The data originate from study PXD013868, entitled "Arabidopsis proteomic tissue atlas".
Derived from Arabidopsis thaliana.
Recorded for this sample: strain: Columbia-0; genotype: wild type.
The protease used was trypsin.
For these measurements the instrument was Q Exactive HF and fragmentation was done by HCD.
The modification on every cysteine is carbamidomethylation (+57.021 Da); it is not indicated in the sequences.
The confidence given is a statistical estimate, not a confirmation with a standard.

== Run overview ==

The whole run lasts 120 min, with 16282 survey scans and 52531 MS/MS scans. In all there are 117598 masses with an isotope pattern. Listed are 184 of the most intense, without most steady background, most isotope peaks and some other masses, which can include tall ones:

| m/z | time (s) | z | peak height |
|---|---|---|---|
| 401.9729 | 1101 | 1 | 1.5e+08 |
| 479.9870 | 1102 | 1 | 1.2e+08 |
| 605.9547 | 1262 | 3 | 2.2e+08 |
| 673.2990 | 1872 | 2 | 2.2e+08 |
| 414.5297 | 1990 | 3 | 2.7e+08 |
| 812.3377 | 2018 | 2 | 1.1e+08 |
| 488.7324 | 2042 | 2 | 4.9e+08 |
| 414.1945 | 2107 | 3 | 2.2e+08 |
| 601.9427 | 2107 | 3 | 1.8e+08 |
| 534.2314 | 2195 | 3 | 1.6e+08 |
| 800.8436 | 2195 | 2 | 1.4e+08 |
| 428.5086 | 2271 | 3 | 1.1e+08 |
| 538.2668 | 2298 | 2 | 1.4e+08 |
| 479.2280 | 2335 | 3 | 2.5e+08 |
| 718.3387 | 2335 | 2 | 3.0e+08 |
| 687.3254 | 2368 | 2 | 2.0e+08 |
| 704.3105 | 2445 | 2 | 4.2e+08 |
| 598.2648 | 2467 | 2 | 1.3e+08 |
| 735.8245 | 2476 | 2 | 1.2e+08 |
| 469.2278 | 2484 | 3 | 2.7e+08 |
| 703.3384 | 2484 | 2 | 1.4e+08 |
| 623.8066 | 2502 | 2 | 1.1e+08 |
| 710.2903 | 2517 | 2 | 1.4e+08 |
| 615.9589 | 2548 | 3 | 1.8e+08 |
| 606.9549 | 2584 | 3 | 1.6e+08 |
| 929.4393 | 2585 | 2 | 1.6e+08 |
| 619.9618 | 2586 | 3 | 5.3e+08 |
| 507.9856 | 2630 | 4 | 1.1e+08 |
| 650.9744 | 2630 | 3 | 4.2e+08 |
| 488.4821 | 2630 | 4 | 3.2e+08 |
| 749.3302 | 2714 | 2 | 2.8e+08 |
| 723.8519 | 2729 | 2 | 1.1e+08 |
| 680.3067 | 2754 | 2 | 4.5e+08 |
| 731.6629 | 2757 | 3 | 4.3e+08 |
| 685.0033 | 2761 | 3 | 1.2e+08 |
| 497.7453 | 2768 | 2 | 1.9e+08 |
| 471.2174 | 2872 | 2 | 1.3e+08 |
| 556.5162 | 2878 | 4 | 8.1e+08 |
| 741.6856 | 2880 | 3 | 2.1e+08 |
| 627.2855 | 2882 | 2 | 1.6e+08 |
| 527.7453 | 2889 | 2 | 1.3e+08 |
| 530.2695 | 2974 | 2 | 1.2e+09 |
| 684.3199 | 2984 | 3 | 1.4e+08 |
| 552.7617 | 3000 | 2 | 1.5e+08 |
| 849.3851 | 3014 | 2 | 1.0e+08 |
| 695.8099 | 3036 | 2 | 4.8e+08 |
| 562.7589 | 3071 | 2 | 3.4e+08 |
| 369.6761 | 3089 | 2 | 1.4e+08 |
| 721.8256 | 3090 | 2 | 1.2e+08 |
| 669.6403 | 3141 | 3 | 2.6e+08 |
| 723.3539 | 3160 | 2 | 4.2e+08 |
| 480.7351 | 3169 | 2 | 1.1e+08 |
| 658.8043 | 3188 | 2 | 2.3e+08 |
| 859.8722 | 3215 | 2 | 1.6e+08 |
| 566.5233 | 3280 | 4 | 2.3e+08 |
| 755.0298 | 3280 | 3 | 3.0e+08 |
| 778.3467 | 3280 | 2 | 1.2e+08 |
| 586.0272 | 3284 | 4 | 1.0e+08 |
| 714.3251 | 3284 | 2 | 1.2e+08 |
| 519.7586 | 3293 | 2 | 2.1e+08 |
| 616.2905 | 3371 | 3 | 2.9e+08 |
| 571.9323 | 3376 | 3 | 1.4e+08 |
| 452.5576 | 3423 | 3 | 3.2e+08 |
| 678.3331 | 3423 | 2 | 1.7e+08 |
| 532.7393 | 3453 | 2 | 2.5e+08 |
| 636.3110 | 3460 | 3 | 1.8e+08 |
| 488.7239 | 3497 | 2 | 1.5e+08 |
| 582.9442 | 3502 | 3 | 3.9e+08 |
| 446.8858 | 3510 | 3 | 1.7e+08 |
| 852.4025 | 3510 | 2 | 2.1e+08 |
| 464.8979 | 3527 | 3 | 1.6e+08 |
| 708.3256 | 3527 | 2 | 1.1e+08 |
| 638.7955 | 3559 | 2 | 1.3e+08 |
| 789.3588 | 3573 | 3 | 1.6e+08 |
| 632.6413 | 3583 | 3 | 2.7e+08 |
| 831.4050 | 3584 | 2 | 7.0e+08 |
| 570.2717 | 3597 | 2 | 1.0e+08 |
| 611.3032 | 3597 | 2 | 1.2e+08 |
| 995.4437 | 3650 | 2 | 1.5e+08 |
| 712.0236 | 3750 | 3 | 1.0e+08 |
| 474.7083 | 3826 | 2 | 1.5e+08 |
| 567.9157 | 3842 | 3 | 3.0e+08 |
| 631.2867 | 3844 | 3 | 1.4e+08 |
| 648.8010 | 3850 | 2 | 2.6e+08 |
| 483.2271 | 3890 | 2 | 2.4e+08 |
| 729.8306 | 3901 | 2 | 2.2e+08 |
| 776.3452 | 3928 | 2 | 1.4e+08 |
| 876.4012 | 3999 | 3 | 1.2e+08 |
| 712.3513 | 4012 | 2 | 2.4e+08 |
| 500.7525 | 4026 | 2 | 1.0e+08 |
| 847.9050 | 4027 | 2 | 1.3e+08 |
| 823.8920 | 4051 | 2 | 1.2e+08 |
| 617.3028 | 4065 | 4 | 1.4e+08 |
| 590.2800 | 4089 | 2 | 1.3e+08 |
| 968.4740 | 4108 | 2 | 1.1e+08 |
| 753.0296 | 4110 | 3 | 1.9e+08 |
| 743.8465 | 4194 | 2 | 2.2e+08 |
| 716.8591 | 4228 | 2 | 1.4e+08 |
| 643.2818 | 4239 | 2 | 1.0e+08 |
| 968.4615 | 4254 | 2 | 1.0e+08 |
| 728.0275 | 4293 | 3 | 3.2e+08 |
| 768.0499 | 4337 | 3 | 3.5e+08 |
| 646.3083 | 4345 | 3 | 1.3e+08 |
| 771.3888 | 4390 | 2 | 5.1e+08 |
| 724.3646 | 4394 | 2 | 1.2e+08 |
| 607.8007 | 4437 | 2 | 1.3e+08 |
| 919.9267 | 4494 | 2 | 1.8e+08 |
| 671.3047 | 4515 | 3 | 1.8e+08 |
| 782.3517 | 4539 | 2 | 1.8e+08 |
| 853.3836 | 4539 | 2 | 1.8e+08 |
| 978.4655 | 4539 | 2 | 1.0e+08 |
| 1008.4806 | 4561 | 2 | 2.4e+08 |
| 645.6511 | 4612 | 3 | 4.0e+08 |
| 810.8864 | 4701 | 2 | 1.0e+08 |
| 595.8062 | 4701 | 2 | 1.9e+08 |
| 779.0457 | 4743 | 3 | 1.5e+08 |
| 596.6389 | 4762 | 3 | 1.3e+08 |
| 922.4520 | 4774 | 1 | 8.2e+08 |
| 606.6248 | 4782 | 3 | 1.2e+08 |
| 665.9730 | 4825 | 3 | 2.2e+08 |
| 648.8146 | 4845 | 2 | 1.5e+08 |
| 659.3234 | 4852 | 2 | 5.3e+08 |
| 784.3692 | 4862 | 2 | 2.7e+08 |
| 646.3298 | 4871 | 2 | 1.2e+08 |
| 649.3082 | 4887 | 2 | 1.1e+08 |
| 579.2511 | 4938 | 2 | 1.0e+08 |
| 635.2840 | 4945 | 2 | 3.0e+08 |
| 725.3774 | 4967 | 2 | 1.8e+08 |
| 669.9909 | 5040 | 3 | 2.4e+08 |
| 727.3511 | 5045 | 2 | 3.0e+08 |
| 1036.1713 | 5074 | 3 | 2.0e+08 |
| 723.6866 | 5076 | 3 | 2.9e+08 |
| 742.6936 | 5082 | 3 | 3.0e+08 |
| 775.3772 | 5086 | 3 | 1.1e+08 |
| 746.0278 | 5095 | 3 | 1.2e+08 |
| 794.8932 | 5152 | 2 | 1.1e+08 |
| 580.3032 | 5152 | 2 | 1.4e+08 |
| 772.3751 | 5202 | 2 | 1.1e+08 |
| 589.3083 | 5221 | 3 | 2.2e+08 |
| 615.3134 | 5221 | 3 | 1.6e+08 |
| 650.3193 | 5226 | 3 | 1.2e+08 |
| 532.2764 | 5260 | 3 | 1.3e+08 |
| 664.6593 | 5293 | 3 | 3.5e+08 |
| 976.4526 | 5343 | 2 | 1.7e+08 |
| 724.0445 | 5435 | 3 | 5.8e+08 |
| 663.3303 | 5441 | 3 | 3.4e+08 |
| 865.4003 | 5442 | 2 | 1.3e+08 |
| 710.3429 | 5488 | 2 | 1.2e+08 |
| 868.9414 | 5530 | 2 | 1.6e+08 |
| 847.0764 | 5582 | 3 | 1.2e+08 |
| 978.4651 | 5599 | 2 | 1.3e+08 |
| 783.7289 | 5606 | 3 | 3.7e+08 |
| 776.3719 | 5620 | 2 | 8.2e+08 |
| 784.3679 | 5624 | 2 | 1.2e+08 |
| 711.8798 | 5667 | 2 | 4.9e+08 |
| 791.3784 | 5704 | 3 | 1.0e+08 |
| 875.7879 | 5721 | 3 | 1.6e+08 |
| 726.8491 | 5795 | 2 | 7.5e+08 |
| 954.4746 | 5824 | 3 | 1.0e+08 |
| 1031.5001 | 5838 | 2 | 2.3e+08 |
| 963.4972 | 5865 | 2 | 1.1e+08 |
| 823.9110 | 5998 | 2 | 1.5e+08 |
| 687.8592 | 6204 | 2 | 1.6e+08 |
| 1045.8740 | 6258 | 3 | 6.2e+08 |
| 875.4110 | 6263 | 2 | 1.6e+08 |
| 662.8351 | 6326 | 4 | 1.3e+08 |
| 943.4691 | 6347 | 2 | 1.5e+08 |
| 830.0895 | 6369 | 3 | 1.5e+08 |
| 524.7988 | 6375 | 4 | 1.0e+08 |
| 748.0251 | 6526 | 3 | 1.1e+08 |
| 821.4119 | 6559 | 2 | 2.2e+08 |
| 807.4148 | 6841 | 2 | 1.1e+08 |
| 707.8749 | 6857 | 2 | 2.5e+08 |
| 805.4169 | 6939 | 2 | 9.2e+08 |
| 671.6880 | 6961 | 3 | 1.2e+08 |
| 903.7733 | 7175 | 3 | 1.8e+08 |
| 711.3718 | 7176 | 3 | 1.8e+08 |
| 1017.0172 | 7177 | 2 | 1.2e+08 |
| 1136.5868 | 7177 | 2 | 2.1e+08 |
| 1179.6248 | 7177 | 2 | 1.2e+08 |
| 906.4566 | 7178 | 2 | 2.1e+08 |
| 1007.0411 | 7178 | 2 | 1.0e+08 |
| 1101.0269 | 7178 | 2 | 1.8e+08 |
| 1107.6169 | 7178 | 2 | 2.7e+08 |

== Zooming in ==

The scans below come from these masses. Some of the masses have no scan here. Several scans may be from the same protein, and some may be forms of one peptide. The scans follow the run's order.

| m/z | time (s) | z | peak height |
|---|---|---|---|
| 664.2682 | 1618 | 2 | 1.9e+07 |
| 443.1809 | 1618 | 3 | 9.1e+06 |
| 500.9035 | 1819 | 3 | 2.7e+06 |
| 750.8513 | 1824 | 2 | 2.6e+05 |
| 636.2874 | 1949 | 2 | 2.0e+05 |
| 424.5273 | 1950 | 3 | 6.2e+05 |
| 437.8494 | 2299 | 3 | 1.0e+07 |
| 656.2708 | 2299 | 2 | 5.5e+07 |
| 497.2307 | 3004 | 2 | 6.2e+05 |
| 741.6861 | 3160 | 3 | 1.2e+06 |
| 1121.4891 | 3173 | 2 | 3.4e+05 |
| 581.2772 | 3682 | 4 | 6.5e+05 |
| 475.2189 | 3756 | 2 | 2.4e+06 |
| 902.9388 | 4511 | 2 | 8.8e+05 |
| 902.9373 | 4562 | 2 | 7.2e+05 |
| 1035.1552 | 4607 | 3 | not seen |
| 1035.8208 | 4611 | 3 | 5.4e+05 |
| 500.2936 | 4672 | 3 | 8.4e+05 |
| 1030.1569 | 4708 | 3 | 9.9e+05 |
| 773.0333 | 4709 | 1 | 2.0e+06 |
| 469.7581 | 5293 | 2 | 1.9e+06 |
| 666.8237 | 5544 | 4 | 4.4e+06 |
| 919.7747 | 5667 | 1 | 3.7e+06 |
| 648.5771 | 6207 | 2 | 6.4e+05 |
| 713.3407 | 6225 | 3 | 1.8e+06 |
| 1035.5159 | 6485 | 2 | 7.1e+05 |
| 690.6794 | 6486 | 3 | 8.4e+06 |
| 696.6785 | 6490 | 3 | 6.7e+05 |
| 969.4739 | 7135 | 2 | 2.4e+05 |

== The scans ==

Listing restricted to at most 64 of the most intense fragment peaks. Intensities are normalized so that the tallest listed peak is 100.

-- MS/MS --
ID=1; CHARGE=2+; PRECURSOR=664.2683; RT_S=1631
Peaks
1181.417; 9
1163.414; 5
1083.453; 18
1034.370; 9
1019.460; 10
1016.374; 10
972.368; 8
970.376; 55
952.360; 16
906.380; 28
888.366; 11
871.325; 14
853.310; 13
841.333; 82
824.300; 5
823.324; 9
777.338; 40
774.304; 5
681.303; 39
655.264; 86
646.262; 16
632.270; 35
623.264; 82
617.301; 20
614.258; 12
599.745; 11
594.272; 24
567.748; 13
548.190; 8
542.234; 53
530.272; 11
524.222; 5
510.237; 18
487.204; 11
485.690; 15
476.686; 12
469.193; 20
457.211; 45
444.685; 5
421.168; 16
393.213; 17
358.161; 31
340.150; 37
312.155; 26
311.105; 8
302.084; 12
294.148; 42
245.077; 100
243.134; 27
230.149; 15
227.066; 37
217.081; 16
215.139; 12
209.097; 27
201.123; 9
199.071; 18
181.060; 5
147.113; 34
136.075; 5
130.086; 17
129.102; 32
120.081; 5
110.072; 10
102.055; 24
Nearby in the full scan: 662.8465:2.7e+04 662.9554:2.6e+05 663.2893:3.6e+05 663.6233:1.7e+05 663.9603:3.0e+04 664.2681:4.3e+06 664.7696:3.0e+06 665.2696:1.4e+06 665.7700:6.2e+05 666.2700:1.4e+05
Peptide: EDLECSHYM[Oxidation]K, 99%
Protein: Methionine aminopeptidase 2A (MAP2A, Q9FV49) (or a close relative)
Fragment assignments: [(102.055, "a1"), (110.072, "immonium H"), (129.102, "y1-H2O"), (130.086, "y1-NH3"), (136.075, "immonium Y"), (147.113, "y1"), (215.139, "internal LE-CO"), (217.081, "a2"), (227.066, "b2-H2O"), (230.149, "y2-CH4SO"), (243.134, "internal LE"), (245.077, "b2"), (294.148, "y2"), (311.105, "internal YM[Oxidation]"), (340.150, "b3-H2O"), (358.161, "b3"), (393.213, "y3-CH4SO"), (421.168, "y6^2"), (457.211, "y3"), (469.193, "b4-H2O"), (476.686, "y7-H2O^2"), (485.690, "y7^2"), (487.204, "b4"), (510.237, "y8-CH4SO^2"), (530.272, "y4-CH4SO"), (542.234, "y8^2"), (548.190, "internal CSHY"), (567.748, "y9-CH4SO^2"), (594.272, "y4"), (599.745, "y9^2"), (617.301, "y5-CH4SO"), (632.270, "prec-CH4SO^2"), (655.264, "prec-H2O^2"), (681.303, "y5"), (777.338, "y6-CH4SO"), (823.324, "y6-H2O"), (824.300, "y6-NH3"), (841.333, "y6"), (853.310, "b7-H2O"), (871.325, "b7"), (906.380, "y7-CH4SO"), (952.360, "y7-H2O"), (970.376, "y7"), (1016.374, "b8-H2O"), (1019.460, "y8-CH4SO"), (1083.453, "y8"), (1163.414, "b9-H2O"), (1181.417, "b9")]

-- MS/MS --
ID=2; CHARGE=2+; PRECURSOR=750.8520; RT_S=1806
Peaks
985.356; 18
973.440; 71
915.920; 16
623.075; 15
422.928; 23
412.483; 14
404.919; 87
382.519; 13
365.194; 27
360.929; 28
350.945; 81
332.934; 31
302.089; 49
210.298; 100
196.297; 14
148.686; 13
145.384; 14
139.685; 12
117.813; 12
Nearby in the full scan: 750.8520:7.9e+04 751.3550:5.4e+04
Peptide: LNHYPAAEEEAEK, 60%
Protein: Gibberellin 2-beta-dioxygenase 2 (GA2OX2, Q9XFR9), if the peptide is right
Fragment assignments: [(365.194, "b3"), (973.440, "y9")]

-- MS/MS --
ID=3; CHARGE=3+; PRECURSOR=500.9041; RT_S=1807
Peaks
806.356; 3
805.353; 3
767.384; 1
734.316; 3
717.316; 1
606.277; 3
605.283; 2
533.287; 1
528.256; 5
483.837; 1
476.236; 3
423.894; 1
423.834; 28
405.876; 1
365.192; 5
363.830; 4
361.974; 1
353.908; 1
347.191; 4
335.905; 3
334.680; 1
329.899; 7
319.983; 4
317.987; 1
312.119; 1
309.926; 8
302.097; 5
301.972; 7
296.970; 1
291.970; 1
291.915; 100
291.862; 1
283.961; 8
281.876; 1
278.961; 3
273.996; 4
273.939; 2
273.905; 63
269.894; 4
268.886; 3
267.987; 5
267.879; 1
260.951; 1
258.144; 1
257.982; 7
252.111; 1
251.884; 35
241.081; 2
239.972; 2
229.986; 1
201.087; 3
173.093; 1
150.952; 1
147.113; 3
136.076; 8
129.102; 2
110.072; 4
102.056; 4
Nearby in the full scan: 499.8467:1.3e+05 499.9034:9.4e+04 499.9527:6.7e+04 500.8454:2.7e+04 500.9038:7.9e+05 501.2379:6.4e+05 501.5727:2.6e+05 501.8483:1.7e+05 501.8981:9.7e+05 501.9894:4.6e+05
Peptide: LNHYPAAEEEAEK, 90%
Protein: Gibberellin 2-beta-dioxygenase 2 (GA2OX2, Q9XFR9)
Fragment assignments: [(102.056, "immonium E"), (110.072, "immonium H"), (129.102, "y1-H2O"), (136.076, "immonium Y"), (147.113, "y1"), (258.144, "y2-H2O"), (347.191, "y3"), (365.192, "b3"), (476.236, "y4"), (528.256, "b4"), (605.283, "y5"), (734.316, "y6"), (767.384, "b7"), (805.353, "y7")]

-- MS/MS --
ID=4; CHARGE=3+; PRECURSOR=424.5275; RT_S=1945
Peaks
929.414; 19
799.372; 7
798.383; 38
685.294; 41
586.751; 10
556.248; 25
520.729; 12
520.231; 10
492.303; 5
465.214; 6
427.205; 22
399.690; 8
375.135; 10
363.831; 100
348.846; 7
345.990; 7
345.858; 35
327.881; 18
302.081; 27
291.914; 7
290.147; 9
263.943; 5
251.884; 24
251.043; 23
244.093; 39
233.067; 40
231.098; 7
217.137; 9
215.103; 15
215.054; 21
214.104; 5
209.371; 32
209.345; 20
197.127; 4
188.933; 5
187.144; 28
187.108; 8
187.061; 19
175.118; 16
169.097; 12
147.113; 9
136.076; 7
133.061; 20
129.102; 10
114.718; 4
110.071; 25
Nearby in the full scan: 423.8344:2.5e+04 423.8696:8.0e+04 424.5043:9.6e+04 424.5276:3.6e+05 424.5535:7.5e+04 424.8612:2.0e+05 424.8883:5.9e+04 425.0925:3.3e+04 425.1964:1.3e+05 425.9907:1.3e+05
Peptide: VDQMLEEHDR, 99%
Protein: Protein kinase domain-containing protein (At5g44290, A0A384LHS9)
Fragment assignments: [(110.071, "immonium H"), (175.118, "y1"), (187.108, "a2"), (214.104, "y3^2"), (215.103, "b2"), (290.147, "y2"), (375.135, "internal DQM"), (399.690, "y6^2"), (427.205, "y3"), (465.214, "y7^2"), (520.231, "y8-H2O^2"), (520.729, "y8-NH3^2"), (556.248, "y4"), (586.751, "y9^2"), (685.294, "y5"), (798.383, "y6"), (929.414, "y7")]

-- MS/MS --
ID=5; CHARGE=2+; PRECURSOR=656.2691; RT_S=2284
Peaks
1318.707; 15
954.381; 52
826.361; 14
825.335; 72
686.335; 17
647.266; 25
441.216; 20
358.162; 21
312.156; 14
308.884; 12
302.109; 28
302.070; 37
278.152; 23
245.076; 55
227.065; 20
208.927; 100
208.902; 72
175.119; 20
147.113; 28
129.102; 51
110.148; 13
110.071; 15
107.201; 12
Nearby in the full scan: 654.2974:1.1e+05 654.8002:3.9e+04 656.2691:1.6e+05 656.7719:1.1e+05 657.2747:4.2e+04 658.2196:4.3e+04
Relative to scan 1, the neutral mass is about 16.00 Da lighter. Shared peaks include scan 1's b2, b3 and y1. Shifted by that mass: scan 1's y2 to 278.152, y3 to 441.216, y6 to 825.335, y7 to 954.381.
Peptide: EDLECSHYMK, 99%
Protein: Methionine aminopeptidase 2A (MAP2A, Q9FV49) (or a close relative)
Fragment assignments: [(110.071, "immonium H"), (129.102, "y1-H2O"), (147.113, "y1"), (227.065, "b2-H2O"), (245.076, "b2"), (278.152, "y2"), (358.162, "b3"), (441.216, "y3"), (647.266, "prec-H2O^2"), (825.335, "y6"), (954.381, "y7")]

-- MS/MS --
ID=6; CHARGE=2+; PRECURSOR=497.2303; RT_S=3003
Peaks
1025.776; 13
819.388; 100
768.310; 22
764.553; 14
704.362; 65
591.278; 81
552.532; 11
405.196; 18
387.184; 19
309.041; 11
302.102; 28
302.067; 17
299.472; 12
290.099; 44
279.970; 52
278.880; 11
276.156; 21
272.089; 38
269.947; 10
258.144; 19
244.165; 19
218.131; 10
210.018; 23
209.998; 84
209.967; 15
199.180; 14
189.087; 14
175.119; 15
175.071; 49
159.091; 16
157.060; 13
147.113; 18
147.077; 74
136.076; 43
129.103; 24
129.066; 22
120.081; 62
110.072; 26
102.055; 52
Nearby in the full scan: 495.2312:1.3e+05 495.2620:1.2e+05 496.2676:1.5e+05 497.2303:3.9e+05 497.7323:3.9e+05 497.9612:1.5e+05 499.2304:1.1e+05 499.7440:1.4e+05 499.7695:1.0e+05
Peptide: SSDLWEEK, 99%
Protein: Uncharacterized protein F11B9.9 (F11B9.9, Q9C779)
Fragment assignments: [(102.055, "immonium E"), (129.103, "y1-H2O"), (147.077, "a2"), (147.113, "y1"), (157.060, "b2-H2O"), (159.091, "immonium W"), (175.071, "b2"), (258.144, "y2-H2O"), (272.089, "b3-H2O"), (276.156, "y2"), (290.099, "b3"), (387.184, "y3-H2O"), (405.196, "y3"), (591.278, "y4"), (704.362, "y5"), (819.388, "y6")]

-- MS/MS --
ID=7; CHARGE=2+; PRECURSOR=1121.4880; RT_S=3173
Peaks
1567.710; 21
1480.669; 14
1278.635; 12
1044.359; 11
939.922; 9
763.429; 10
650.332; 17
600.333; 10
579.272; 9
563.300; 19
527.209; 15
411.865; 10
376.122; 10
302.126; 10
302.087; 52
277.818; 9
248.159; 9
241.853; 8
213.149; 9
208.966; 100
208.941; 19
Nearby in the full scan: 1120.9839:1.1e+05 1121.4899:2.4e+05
Peptide: ENTEAESSN[Deamidated]GNESQLSSDLTK via the M+1 peak, 70% or ENTEAESSNGN[Deamidated]ESQLSSDLTK via the M+1 peak, 15%
Protein: Methionine aminopeptidase 2A (MAP2A, Q9FV49)
Fragment assignments (top candidate): [(248.159, "y2"), (527.209, "b5-H2O"), (563.300, "y5"), (650.332, "y6"), (1480.669, "y14"), (1567.710, "y15")]

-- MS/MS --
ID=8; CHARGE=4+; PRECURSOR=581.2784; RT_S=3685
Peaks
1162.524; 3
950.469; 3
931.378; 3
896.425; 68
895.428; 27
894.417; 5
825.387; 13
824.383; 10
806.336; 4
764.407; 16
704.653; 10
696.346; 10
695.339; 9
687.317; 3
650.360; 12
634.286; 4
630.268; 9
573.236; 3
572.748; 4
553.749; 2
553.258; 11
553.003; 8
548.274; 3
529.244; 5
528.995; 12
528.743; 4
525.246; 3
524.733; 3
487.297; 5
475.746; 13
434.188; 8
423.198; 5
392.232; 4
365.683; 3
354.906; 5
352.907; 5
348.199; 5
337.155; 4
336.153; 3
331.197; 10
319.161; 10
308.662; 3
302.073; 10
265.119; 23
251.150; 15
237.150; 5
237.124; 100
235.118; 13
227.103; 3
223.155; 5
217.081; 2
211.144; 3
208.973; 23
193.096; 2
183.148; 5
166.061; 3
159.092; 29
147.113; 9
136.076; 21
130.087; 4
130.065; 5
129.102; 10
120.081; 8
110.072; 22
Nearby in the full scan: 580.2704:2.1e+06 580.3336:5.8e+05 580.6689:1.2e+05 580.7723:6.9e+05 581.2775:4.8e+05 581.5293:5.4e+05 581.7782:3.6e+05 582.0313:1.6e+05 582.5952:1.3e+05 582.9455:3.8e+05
Peptide: LPHLLHDNDSDDWNYRPSK, 99%
Protein: DNA replication licensing factor MCM2 (MCM2, Q9LPD9)
Fragment assignments: [(110.072, "immonium H"), (129.102, "y1-H2O"), (130.087, "y1-NH3"), (136.076, "immonium Y"), (147.113, "y1"), (159.092, "immonium W"), (183.148, "a2"), (211.144, "b2"), (331.197, "y3"), (348.199, "b3"), (423.198, "y10^3"), (475.746, "y7^2"), (487.297, "y4"), (528.743, "y17^4"), (553.003, "y18^4"), (553.258, "y18^4 M+1"), (634.286, "y10^2"), (650.360, "y5"), (704.653, "y17^3"), (764.407, "y6"), (806.336, "y13^2"), (1162.524, "y9-H2O")]
Probably mixed in: TYAEFIDGDK (2+, m/z 579.77): b2 265.119, y3 319.161, b3 336.153, y4 434.188, y8 894.417

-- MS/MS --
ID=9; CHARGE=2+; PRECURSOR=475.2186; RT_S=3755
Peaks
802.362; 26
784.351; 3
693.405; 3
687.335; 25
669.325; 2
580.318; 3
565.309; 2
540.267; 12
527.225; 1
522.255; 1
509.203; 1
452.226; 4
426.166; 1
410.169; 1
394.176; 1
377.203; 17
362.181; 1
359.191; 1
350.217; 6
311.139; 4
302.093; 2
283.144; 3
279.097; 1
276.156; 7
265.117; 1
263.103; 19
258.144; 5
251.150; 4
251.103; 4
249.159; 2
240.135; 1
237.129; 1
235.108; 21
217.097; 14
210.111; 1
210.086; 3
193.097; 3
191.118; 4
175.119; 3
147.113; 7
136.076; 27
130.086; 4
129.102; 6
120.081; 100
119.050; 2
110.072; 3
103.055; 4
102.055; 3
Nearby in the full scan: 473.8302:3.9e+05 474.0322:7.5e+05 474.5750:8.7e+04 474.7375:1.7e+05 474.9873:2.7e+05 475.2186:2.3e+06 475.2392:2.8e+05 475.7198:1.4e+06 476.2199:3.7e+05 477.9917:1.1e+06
Peptide: FDFYTEK, 99%
Protein: F-box protein ETP2 (ETP2, Q9LJ74)
Fragment assignments: [(102.055, "immonium E"), (120.081, "immonium F"), (129.102, "y1-H2O"), (130.086, "y1-NH3"), (136.076, "immonium Y"), (147.113, "y1"), (235.108, "a2"), (258.144, "y2-H2O"), (263.103, "b2"), (265.117, "internal YT"), (276.156, "y2"), (283.144, "internal FY-CO"), (311.139, "internal FY"), (359.191, "y3-H2O"), (377.203, "y3"), (410.169, "b3"), (426.166, "internal DFY"), (522.255, "y4-H2O"), (540.267, "y4"), (669.325, "y5-H2O"), (687.335, "y5"), (784.351, "y6-H2O"), (802.362, "y6")]

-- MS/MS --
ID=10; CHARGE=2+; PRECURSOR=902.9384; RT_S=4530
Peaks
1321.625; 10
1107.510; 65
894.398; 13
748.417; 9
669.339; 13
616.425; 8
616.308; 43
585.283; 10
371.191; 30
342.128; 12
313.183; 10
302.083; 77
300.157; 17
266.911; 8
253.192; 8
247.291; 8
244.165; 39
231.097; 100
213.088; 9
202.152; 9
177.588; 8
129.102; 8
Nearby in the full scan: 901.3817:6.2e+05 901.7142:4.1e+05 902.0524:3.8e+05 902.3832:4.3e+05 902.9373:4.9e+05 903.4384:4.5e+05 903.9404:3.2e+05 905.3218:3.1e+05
Peptide: LDAALDVGGVYDPQSER, 90%
Protein: Metal-dependent protein hydrolase (At3g49320, A0A654FE90)
Fragment assignments: [(300.157, "b3"), (371.191, "b4"), (616.308, "y5"), (894.398, "y7"), (1107.510, "y10")]

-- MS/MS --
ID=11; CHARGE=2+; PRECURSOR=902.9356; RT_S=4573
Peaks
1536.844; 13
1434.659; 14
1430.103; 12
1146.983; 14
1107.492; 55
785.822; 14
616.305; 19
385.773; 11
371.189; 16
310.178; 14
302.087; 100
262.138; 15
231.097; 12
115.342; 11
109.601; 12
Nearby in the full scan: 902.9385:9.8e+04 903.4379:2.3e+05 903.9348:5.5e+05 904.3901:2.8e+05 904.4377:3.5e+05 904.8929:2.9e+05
Same precursor as scan 10. Recurring here: scan 10's b4, y5 and y10.
Peptide: LDAALDVGGVYDPQSER, 60%
Protein: Metal-dependent protein hydrolase (At3g49320, A0A654FE90), if the peptide is right
Fragment assignments: [(371.189, "b4"), (616.305, "y5"), (1107.492, "y10"), (1434.659, "y13")]

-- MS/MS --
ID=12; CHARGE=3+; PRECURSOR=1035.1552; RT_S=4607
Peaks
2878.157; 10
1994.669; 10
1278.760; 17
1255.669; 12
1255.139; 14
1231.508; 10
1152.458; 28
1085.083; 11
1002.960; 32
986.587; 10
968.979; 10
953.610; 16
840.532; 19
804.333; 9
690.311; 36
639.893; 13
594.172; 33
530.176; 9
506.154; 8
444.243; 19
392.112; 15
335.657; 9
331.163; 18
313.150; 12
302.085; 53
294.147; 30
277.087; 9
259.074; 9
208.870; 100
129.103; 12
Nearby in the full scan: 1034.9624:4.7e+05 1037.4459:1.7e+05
Peptide: M[Oxidation]EDSDPEDGIQGSSGSTDPEVLPQNLLKK via the M+1 peak, 60%
Protein: DNA replication licensing factor MCM2 (MCM2, Q9LPD9), if the peptide is right
Fragment assignments: [(129.103, "y1-H2O"), (259.074, "b2-H2O"), (277.087, "b2"), (392.112, "b3"), (530.176, "b5-CH4SO"), (594.172, "b5"), (639.893, "y11^2"), (840.532, "y7"), (953.610, "y8"), (1255.139, "y24^2"), (1278.760, "y11")]

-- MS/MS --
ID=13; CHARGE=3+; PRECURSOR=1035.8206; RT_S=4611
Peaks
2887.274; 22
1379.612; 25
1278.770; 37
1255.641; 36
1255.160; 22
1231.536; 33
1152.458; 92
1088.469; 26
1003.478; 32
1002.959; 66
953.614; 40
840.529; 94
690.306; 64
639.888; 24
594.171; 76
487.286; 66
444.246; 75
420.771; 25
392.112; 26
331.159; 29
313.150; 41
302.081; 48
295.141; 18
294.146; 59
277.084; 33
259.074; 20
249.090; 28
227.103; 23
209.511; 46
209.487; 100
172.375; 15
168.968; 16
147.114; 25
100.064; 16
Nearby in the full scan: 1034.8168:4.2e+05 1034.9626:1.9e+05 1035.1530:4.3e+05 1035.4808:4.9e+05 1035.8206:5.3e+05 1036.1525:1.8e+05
Peptide: M[Oxidation]EDSDPEDGIQGSSGSTDPEVLPQNLLKK via the M+3 peak, 85% or M[Oxidation]EDSDPEDGIQ[Deamidated]GSSGSTDPEVLPQNLLKK via the M+2 peak, 5%
Protein: DNA replication licensing factor MCM2 (MCM2, Q9LPD9)
Fragment assignments (top candidate): [(147.114, "y1"), (249.090, "a2"), (259.074, "b2-H2O"), (277.084, "b2"), (392.112, "b3"), (420.771, "y7^2"), (594.171, "b5"), (639.888, "y11^2"), (840.529, "y7"), (953.614, "y8"), (1255.160, "y24^2"), (1278.770, "y11")]

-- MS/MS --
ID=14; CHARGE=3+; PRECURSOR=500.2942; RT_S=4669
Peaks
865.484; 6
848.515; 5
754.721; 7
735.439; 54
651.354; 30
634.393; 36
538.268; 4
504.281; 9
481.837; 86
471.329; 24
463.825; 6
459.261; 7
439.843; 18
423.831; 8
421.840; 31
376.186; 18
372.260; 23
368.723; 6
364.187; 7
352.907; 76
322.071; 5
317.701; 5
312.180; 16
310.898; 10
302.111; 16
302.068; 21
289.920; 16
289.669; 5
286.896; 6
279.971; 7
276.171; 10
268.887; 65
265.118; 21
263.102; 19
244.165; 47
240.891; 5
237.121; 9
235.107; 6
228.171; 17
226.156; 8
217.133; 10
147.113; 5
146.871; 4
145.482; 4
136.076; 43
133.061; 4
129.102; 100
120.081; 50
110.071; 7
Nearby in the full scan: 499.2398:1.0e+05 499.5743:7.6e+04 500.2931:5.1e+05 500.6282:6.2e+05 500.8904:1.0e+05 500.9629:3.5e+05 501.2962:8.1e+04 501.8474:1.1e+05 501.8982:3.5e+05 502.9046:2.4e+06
Peptide: FKDFLLTYVKPK, 99%
Protein: DNA replication licensing factor MCM2 (MCM2, Q9LPD9)
Fragment assignments: [(120.081, "immonium F"), (129.102, "y1-H2O"), (136.076, "immonium Y"), (147.113, "y1"), (226.156, "y2-H2O"), (244.165, "y2"), (276.171, "b2"), (317.701, "y5^2"), (364.187, "internal TYV"), (372.260, "y3"), (376.186, "internal DFL"), (471.329, "y4"), (504.281, "internal KDFL"), (538.268, "b4"), (634.393, "y5"), (651.354, "b5"), (735.439, "y6"), (865.484, "b7")]

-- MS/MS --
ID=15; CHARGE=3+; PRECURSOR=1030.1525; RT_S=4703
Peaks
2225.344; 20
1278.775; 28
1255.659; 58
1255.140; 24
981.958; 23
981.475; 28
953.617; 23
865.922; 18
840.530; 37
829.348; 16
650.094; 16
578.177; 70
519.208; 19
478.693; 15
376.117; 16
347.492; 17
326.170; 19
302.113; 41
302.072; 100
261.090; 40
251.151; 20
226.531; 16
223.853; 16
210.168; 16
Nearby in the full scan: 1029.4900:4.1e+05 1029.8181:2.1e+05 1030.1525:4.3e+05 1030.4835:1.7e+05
Peptide: MEDSDPEDGIQGSSGSTDPEVLPQNLLKK via the M+2 peak, 60%
Protein: DNA replication licensing factor MCM2 (MCM2, Q9LPD9), if the peptide is right
Fragment assignments: [(261.090, "b2"), (326.170, "internal PEV"), (376.117, "b3"), (578.177, "b5"), (840.530, "y7"), (953.617, "y8"), (1255.140, "y24^2"), (1278.775, "y11")]

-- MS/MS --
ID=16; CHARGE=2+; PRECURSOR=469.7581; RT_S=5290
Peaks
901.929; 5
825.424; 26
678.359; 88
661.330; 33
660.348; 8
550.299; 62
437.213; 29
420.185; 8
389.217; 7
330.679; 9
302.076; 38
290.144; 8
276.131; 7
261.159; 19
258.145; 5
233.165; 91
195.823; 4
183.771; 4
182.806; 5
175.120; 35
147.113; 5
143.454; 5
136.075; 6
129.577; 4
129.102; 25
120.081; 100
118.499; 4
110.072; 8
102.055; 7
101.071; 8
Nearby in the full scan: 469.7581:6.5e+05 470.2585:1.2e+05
Peptide: LFQLFDR, 45% or IFQIFDR, 45%
Protein: U-box domain-containing protein 14 (PUB14, Q8VZ40)
Fragment assignments (top candidate): [(101.071, "immonium Q"), (120.081, "immonium F"), (175.120, "y1"), (233.165, "a2"), (261.159, "b2"), (290.144, "y2"), (330.679, "y5-H2O^2"), (389.217, "b3"), (420.185, "y3-NH3"), (437.213, "y3"), (550.299, "y4"), (660.348, "y5-H2O"), (661.330, "y5-NH3"), (678.359, "y5"), (825.424, "y6")]

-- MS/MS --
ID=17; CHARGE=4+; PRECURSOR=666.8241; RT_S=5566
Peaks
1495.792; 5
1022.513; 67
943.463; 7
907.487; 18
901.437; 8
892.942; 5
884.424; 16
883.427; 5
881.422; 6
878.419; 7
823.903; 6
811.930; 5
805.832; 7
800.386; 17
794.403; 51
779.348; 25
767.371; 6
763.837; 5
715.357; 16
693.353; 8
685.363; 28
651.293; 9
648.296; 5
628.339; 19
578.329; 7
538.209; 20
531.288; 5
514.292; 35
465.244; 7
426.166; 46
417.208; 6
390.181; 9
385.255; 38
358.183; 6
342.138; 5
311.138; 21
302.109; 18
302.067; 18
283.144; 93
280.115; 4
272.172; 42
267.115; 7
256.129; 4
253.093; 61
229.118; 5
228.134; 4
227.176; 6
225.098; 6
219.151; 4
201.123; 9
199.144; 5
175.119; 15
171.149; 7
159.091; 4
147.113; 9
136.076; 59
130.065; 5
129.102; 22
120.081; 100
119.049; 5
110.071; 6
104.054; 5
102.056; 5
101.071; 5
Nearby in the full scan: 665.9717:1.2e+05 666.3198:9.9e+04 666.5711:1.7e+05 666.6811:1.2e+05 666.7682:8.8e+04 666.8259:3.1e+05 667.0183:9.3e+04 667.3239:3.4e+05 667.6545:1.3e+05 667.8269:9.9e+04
Peptide: DHPGMIQVFLGQNGGLDAEGNELPR, 90%
Protein: Cellulose synthase A catalytic subunit 3 [UDP-forming] (CESA3, Q941L0)
Fragment assignments: [(101.071, "immonium Q"), (102.056, "immonium E"), (104.054, "immonium M"), (110.071, "immonium H"), (120.081, "immonium F"), (175.119, "y1"), (201.123, "internal LD-CO"), (225.098, "a2"), (228.134, "internal QV"), (229.118, "internal LD"), (253.093, "b2"), (272.172, "y2"), (385.255, "y3"), (390.181, "b7^2"), (514.292, "y4"), (538.209, "b5"), (628.339, "y5"), (651.293, "b6"), (685.363, "y6"), (767.371, "b15-H2O^2"), (779.348, "b7"), (823.903, "b16-H2O^2"), (878.419, "b8"), (881.422, "b17-H2O^2"), (943.463, "y18^2")]

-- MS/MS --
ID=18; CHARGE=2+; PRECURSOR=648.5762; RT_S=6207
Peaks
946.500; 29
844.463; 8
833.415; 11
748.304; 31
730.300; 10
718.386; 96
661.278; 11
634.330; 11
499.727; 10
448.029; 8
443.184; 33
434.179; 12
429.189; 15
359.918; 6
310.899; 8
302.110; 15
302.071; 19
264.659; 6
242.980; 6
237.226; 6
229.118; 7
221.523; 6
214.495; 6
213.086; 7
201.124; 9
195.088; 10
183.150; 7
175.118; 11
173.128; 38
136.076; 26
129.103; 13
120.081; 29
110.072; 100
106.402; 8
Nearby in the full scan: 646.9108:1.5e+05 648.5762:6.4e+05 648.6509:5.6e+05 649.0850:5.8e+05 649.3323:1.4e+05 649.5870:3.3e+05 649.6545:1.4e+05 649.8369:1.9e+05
Peptide: unassigned

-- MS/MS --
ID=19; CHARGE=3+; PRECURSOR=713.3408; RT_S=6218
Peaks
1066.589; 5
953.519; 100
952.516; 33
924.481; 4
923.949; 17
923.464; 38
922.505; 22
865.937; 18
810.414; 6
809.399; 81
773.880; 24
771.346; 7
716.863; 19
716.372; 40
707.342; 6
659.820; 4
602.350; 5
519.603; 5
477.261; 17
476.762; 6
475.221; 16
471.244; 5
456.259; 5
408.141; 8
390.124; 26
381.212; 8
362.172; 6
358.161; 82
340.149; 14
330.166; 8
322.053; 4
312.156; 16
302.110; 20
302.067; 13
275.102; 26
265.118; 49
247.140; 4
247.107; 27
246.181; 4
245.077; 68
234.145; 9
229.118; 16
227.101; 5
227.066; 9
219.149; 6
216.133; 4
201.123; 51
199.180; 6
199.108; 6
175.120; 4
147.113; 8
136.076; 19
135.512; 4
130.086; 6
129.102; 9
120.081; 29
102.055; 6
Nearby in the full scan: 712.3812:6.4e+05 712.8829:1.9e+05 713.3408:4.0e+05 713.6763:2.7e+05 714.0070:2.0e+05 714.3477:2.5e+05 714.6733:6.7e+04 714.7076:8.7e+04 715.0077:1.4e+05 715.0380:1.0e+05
Peptide: EYDIADLRPFFSSTDFSK, 99%
Protein: DNA replication licensing factor MCM2 (MCM2, Q9LPD9)
Fragment assignments: [(102.055, "a1"), (120.081, "immonium F"), (129.102, "y1-H2O"), (130.086, "y1-NH3"), (136.076, "immonium Y"), (147.113, "y1"), (216.133, "y2-H2O"), (234.145, "y2"), (265.118, "a2"), (275.102, "b2-H2O"), (381.212, "y3"), (390.124, "b3-H2O"), (408.141, "b3"), (456.259, "internal ADLR"), (659.820, "y11^2"), (707.342, "prec-H2O^3"), (716.372, "y12^2"), (771.346, "y7"), (773.880, "y13^2"), (809.399, "y14^2"), (865.937, "y15^2"), (923.464, "y16^2")]

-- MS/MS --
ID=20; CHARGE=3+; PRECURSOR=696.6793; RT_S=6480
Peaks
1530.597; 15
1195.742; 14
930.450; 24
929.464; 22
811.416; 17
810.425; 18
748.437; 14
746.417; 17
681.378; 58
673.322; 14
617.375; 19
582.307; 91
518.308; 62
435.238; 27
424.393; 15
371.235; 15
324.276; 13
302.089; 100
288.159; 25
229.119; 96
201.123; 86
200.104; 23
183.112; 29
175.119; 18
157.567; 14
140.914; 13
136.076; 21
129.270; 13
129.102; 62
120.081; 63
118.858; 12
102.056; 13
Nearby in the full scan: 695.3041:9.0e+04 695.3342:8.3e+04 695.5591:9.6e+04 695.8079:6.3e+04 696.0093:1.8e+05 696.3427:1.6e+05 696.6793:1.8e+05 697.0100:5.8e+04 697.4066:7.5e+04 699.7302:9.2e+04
Peptide: LDSDLEKEFAQEVFIM[Oxidation]R via the M+2 peak, 90%
Protein: Serine/threonine-protein kinase STY46 (STY46, F4JTP5)
Fragment assignments: [(102.056, "immonium E"), (120.081, "immonium F"), (175.119, "y1"), (200.104, "internal AQ"), (201.123, "a2"), (229.119, "b2"), (288.159, "a3"), (435.238, "y3"), (518.308, "y4-CH4SO"), (582.307, "y4"), (617.375, "y5-CH4SO"), (681.378, "y5"), (746.417, "y6-CH4SO"), (810.425, "y6"), (929.464, "y15^2"), (930.450, "b8")]

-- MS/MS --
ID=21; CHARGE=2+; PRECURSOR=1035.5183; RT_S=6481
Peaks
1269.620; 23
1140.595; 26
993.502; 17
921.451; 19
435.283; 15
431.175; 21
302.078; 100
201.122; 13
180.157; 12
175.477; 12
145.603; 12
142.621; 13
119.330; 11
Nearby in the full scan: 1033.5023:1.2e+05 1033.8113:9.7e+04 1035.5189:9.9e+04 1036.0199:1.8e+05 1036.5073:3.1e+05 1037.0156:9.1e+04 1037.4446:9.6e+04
Peptide: LDSDLEKEFAQEVFIMR, 90%
Protein: Serine/threonine-protein kinase STY46 (STY46, F4JTP5)
Fragment assignments: [(201.122, "a2"), (431.175, "b4"), (921.451, "y15^2"), (993.502, "y8"), (1269.620, "y10")]

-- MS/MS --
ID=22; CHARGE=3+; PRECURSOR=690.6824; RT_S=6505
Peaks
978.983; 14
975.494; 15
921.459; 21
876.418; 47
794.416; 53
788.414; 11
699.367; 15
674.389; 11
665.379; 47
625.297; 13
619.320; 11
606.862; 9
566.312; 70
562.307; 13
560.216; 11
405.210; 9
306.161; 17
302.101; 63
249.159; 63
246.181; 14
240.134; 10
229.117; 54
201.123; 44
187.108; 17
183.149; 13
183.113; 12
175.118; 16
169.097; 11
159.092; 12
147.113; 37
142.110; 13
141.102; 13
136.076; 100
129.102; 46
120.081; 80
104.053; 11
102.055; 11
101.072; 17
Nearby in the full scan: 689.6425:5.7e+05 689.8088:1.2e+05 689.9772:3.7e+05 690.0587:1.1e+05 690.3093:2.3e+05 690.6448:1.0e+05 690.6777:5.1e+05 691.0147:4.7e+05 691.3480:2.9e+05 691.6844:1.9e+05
Peptide: LDSDLEKEFAQEVFIMR, 90%
Protein: Serine/threonine-protein kinase STY46 (STY46, F4JTP5)
Fragment assignments: [(101.072, "immonium Q"), (102.055, "immonium E"), (104.053, "immonium M"), (120.081, "immonium F"), (175.118, "y1"), (201.123, "a2"), (229.117, "b2"), (306.161, "y2"), (405.210, "internal KEF"), (566.312, "y4"), (665.379, "y5"), (699.367, "y11^2"), (794.416, "y6"), (921.459, "y15^2"), (975.494, "y8-H2O"), (978.983, "y16^2")]

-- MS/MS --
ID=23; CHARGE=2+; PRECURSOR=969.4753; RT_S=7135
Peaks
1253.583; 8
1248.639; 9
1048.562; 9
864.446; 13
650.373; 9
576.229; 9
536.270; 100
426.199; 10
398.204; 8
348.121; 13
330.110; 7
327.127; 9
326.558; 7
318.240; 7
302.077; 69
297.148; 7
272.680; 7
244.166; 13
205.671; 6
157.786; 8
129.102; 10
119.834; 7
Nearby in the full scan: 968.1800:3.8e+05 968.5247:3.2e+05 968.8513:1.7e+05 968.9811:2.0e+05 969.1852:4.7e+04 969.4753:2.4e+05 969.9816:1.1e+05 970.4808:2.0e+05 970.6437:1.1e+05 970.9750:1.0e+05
Peptide: DMTVEIEAALSQIPYEK via the M+1 peak, 90%
Protein: U-box domain-containing protein 14 (PUB14, Q8VZ40)
Fragment assignments: [(129.102, "y1-H2O"), (330.110, "b3-H2O"), (348.121, "b3"), (536.270, "y4"), (576.229, "b5"), (864.446, "y7"), (1048.562, "y9"), (1248.639, "y11")]

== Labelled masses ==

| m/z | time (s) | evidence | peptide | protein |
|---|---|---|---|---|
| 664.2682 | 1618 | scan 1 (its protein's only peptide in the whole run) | EDLECSHYM[Oxidation]K | MAP2A (or a close relative) (rests on one peptide) |
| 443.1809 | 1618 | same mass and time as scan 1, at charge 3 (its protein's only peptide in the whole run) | EDLECSHYM[Oxidation]K | MAP2A (or a close relative) (rests on one peptide) |
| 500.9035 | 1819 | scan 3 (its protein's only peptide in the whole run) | LNHYPAAEEEAEK | GA2OX2 (rests on one peptide) |
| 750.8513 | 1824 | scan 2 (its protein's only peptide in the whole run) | LNHYPAAEEEAEK (uncertain) | GA2OX2, if the peptide is right (rests on one peptide) |
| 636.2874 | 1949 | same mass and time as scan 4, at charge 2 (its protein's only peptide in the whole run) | VDQMLEEHDR | Protein kinase domain-containing protein (A0A384LHS9) (rests on one peptide) |
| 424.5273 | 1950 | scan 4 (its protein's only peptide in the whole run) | VDQMLEEHDR | Protein kinase domain-containing protein (A0A384LHS9) (rests on one peptide) |
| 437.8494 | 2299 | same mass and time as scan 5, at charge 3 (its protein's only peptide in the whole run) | EDLECSHYMK | MAP2A (or a close relative) (rests on one peptide) |
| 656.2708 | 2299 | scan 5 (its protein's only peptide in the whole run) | EDLECSHYMK | MAP2A (or a close relative) (rests on one peptide) |
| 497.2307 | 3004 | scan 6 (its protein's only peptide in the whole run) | SSDLWEEK | F11B9.9 (rests on one peptide) |
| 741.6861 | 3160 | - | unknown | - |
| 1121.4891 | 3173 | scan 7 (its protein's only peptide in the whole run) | ENTEAESSN[Deamidated]GNESQLSSDLTK via the M+1 peak (uncertain) | MAP2A (rests on one peptide) |
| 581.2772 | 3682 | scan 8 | LPHLLHDNDSDDWNYRPSK | MCM2 |
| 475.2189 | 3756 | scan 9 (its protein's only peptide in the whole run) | FDFYTEK | ETP2 (rests on one peptide) |
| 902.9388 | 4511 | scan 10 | LDAALDVGGVYDPQSER | Metal-dependent protein hydrolase (A0A654FE90) |
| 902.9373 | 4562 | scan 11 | LDAALDVGGVYDPQSER (uncertain) | Metal-dependent protein hydrolase (A0A654FE90), if the peptide is right |
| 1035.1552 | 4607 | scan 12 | M[Oxidation]EDSDPEDGIQGSSGSTDPEVLPQNLLKK via the M+1 peak (uncertain) | MCM2, if the peptide is right |
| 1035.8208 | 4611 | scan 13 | M[Oxidation]EDSDPEDGIQGSSGSTDPEVLPQNLLKK via the M+3 peak | MCM2 |
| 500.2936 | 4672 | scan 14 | FKDFLLTYVKPK | MCM2 |
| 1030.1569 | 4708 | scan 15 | MEDSDPEDGIQGSSGSTDPEVLPQNLLKK via the M+2 peak (uncertain) | MCM2, if the peptide is right |
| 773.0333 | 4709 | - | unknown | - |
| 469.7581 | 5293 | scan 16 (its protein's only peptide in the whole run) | LFQLFDR (I or L uncertain) | PUB14 (rests on one peptide) |
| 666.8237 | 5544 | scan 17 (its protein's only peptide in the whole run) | DHPGMIQVFLGQNGGLDAEGNELPR | CESA3 (rests on one peptide) |
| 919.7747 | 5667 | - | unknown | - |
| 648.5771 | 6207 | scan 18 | unknown | - |
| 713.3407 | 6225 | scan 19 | EYDIADLRPFFSSTDFSK | MCM2 |
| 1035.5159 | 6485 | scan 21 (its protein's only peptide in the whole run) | LDSDLEKEFAQEVFIMR | STY46 (rests on one peptide) |
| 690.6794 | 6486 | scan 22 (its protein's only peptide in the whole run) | LDSDLEKEFAQEVFIMR | STY46 (rests on one peptide) |
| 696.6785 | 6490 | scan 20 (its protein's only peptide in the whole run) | LDSDLEKEFAQEVFIM[Oxidation]R via the M+2 peak | STY46 (rests on one peptide) |
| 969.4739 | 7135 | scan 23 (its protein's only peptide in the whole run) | DMTVEIEAALSQIPYEK via the M+1 peak | PUB14 (rests on one peptide) |

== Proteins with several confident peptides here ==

- Scans 1, 5 and 7: 2 peptides of Methionine aminopeptidase 2A (MAP2A, Q9FV49). These scans cover residues 14-34 and 339-348 of its 441 residues. 1 of the peptides could also come from a close relative.
- Scans 8, 13, 14 and 19: 4 peptides of DNA replication licensing factor MCM2 (MCM2, Q9LPD9). These scans cover residues 127-145, 222-233, 719-747 and 898-915 of its 936 residues. Scans 12 and 15 may belong here too.
- Scans 16 and 23: 2 peptides of U-box domain-containing protein 14 (PUB14, Q8VZ40). These scans cover residues 92-98 and 107-123 of its 632 residues.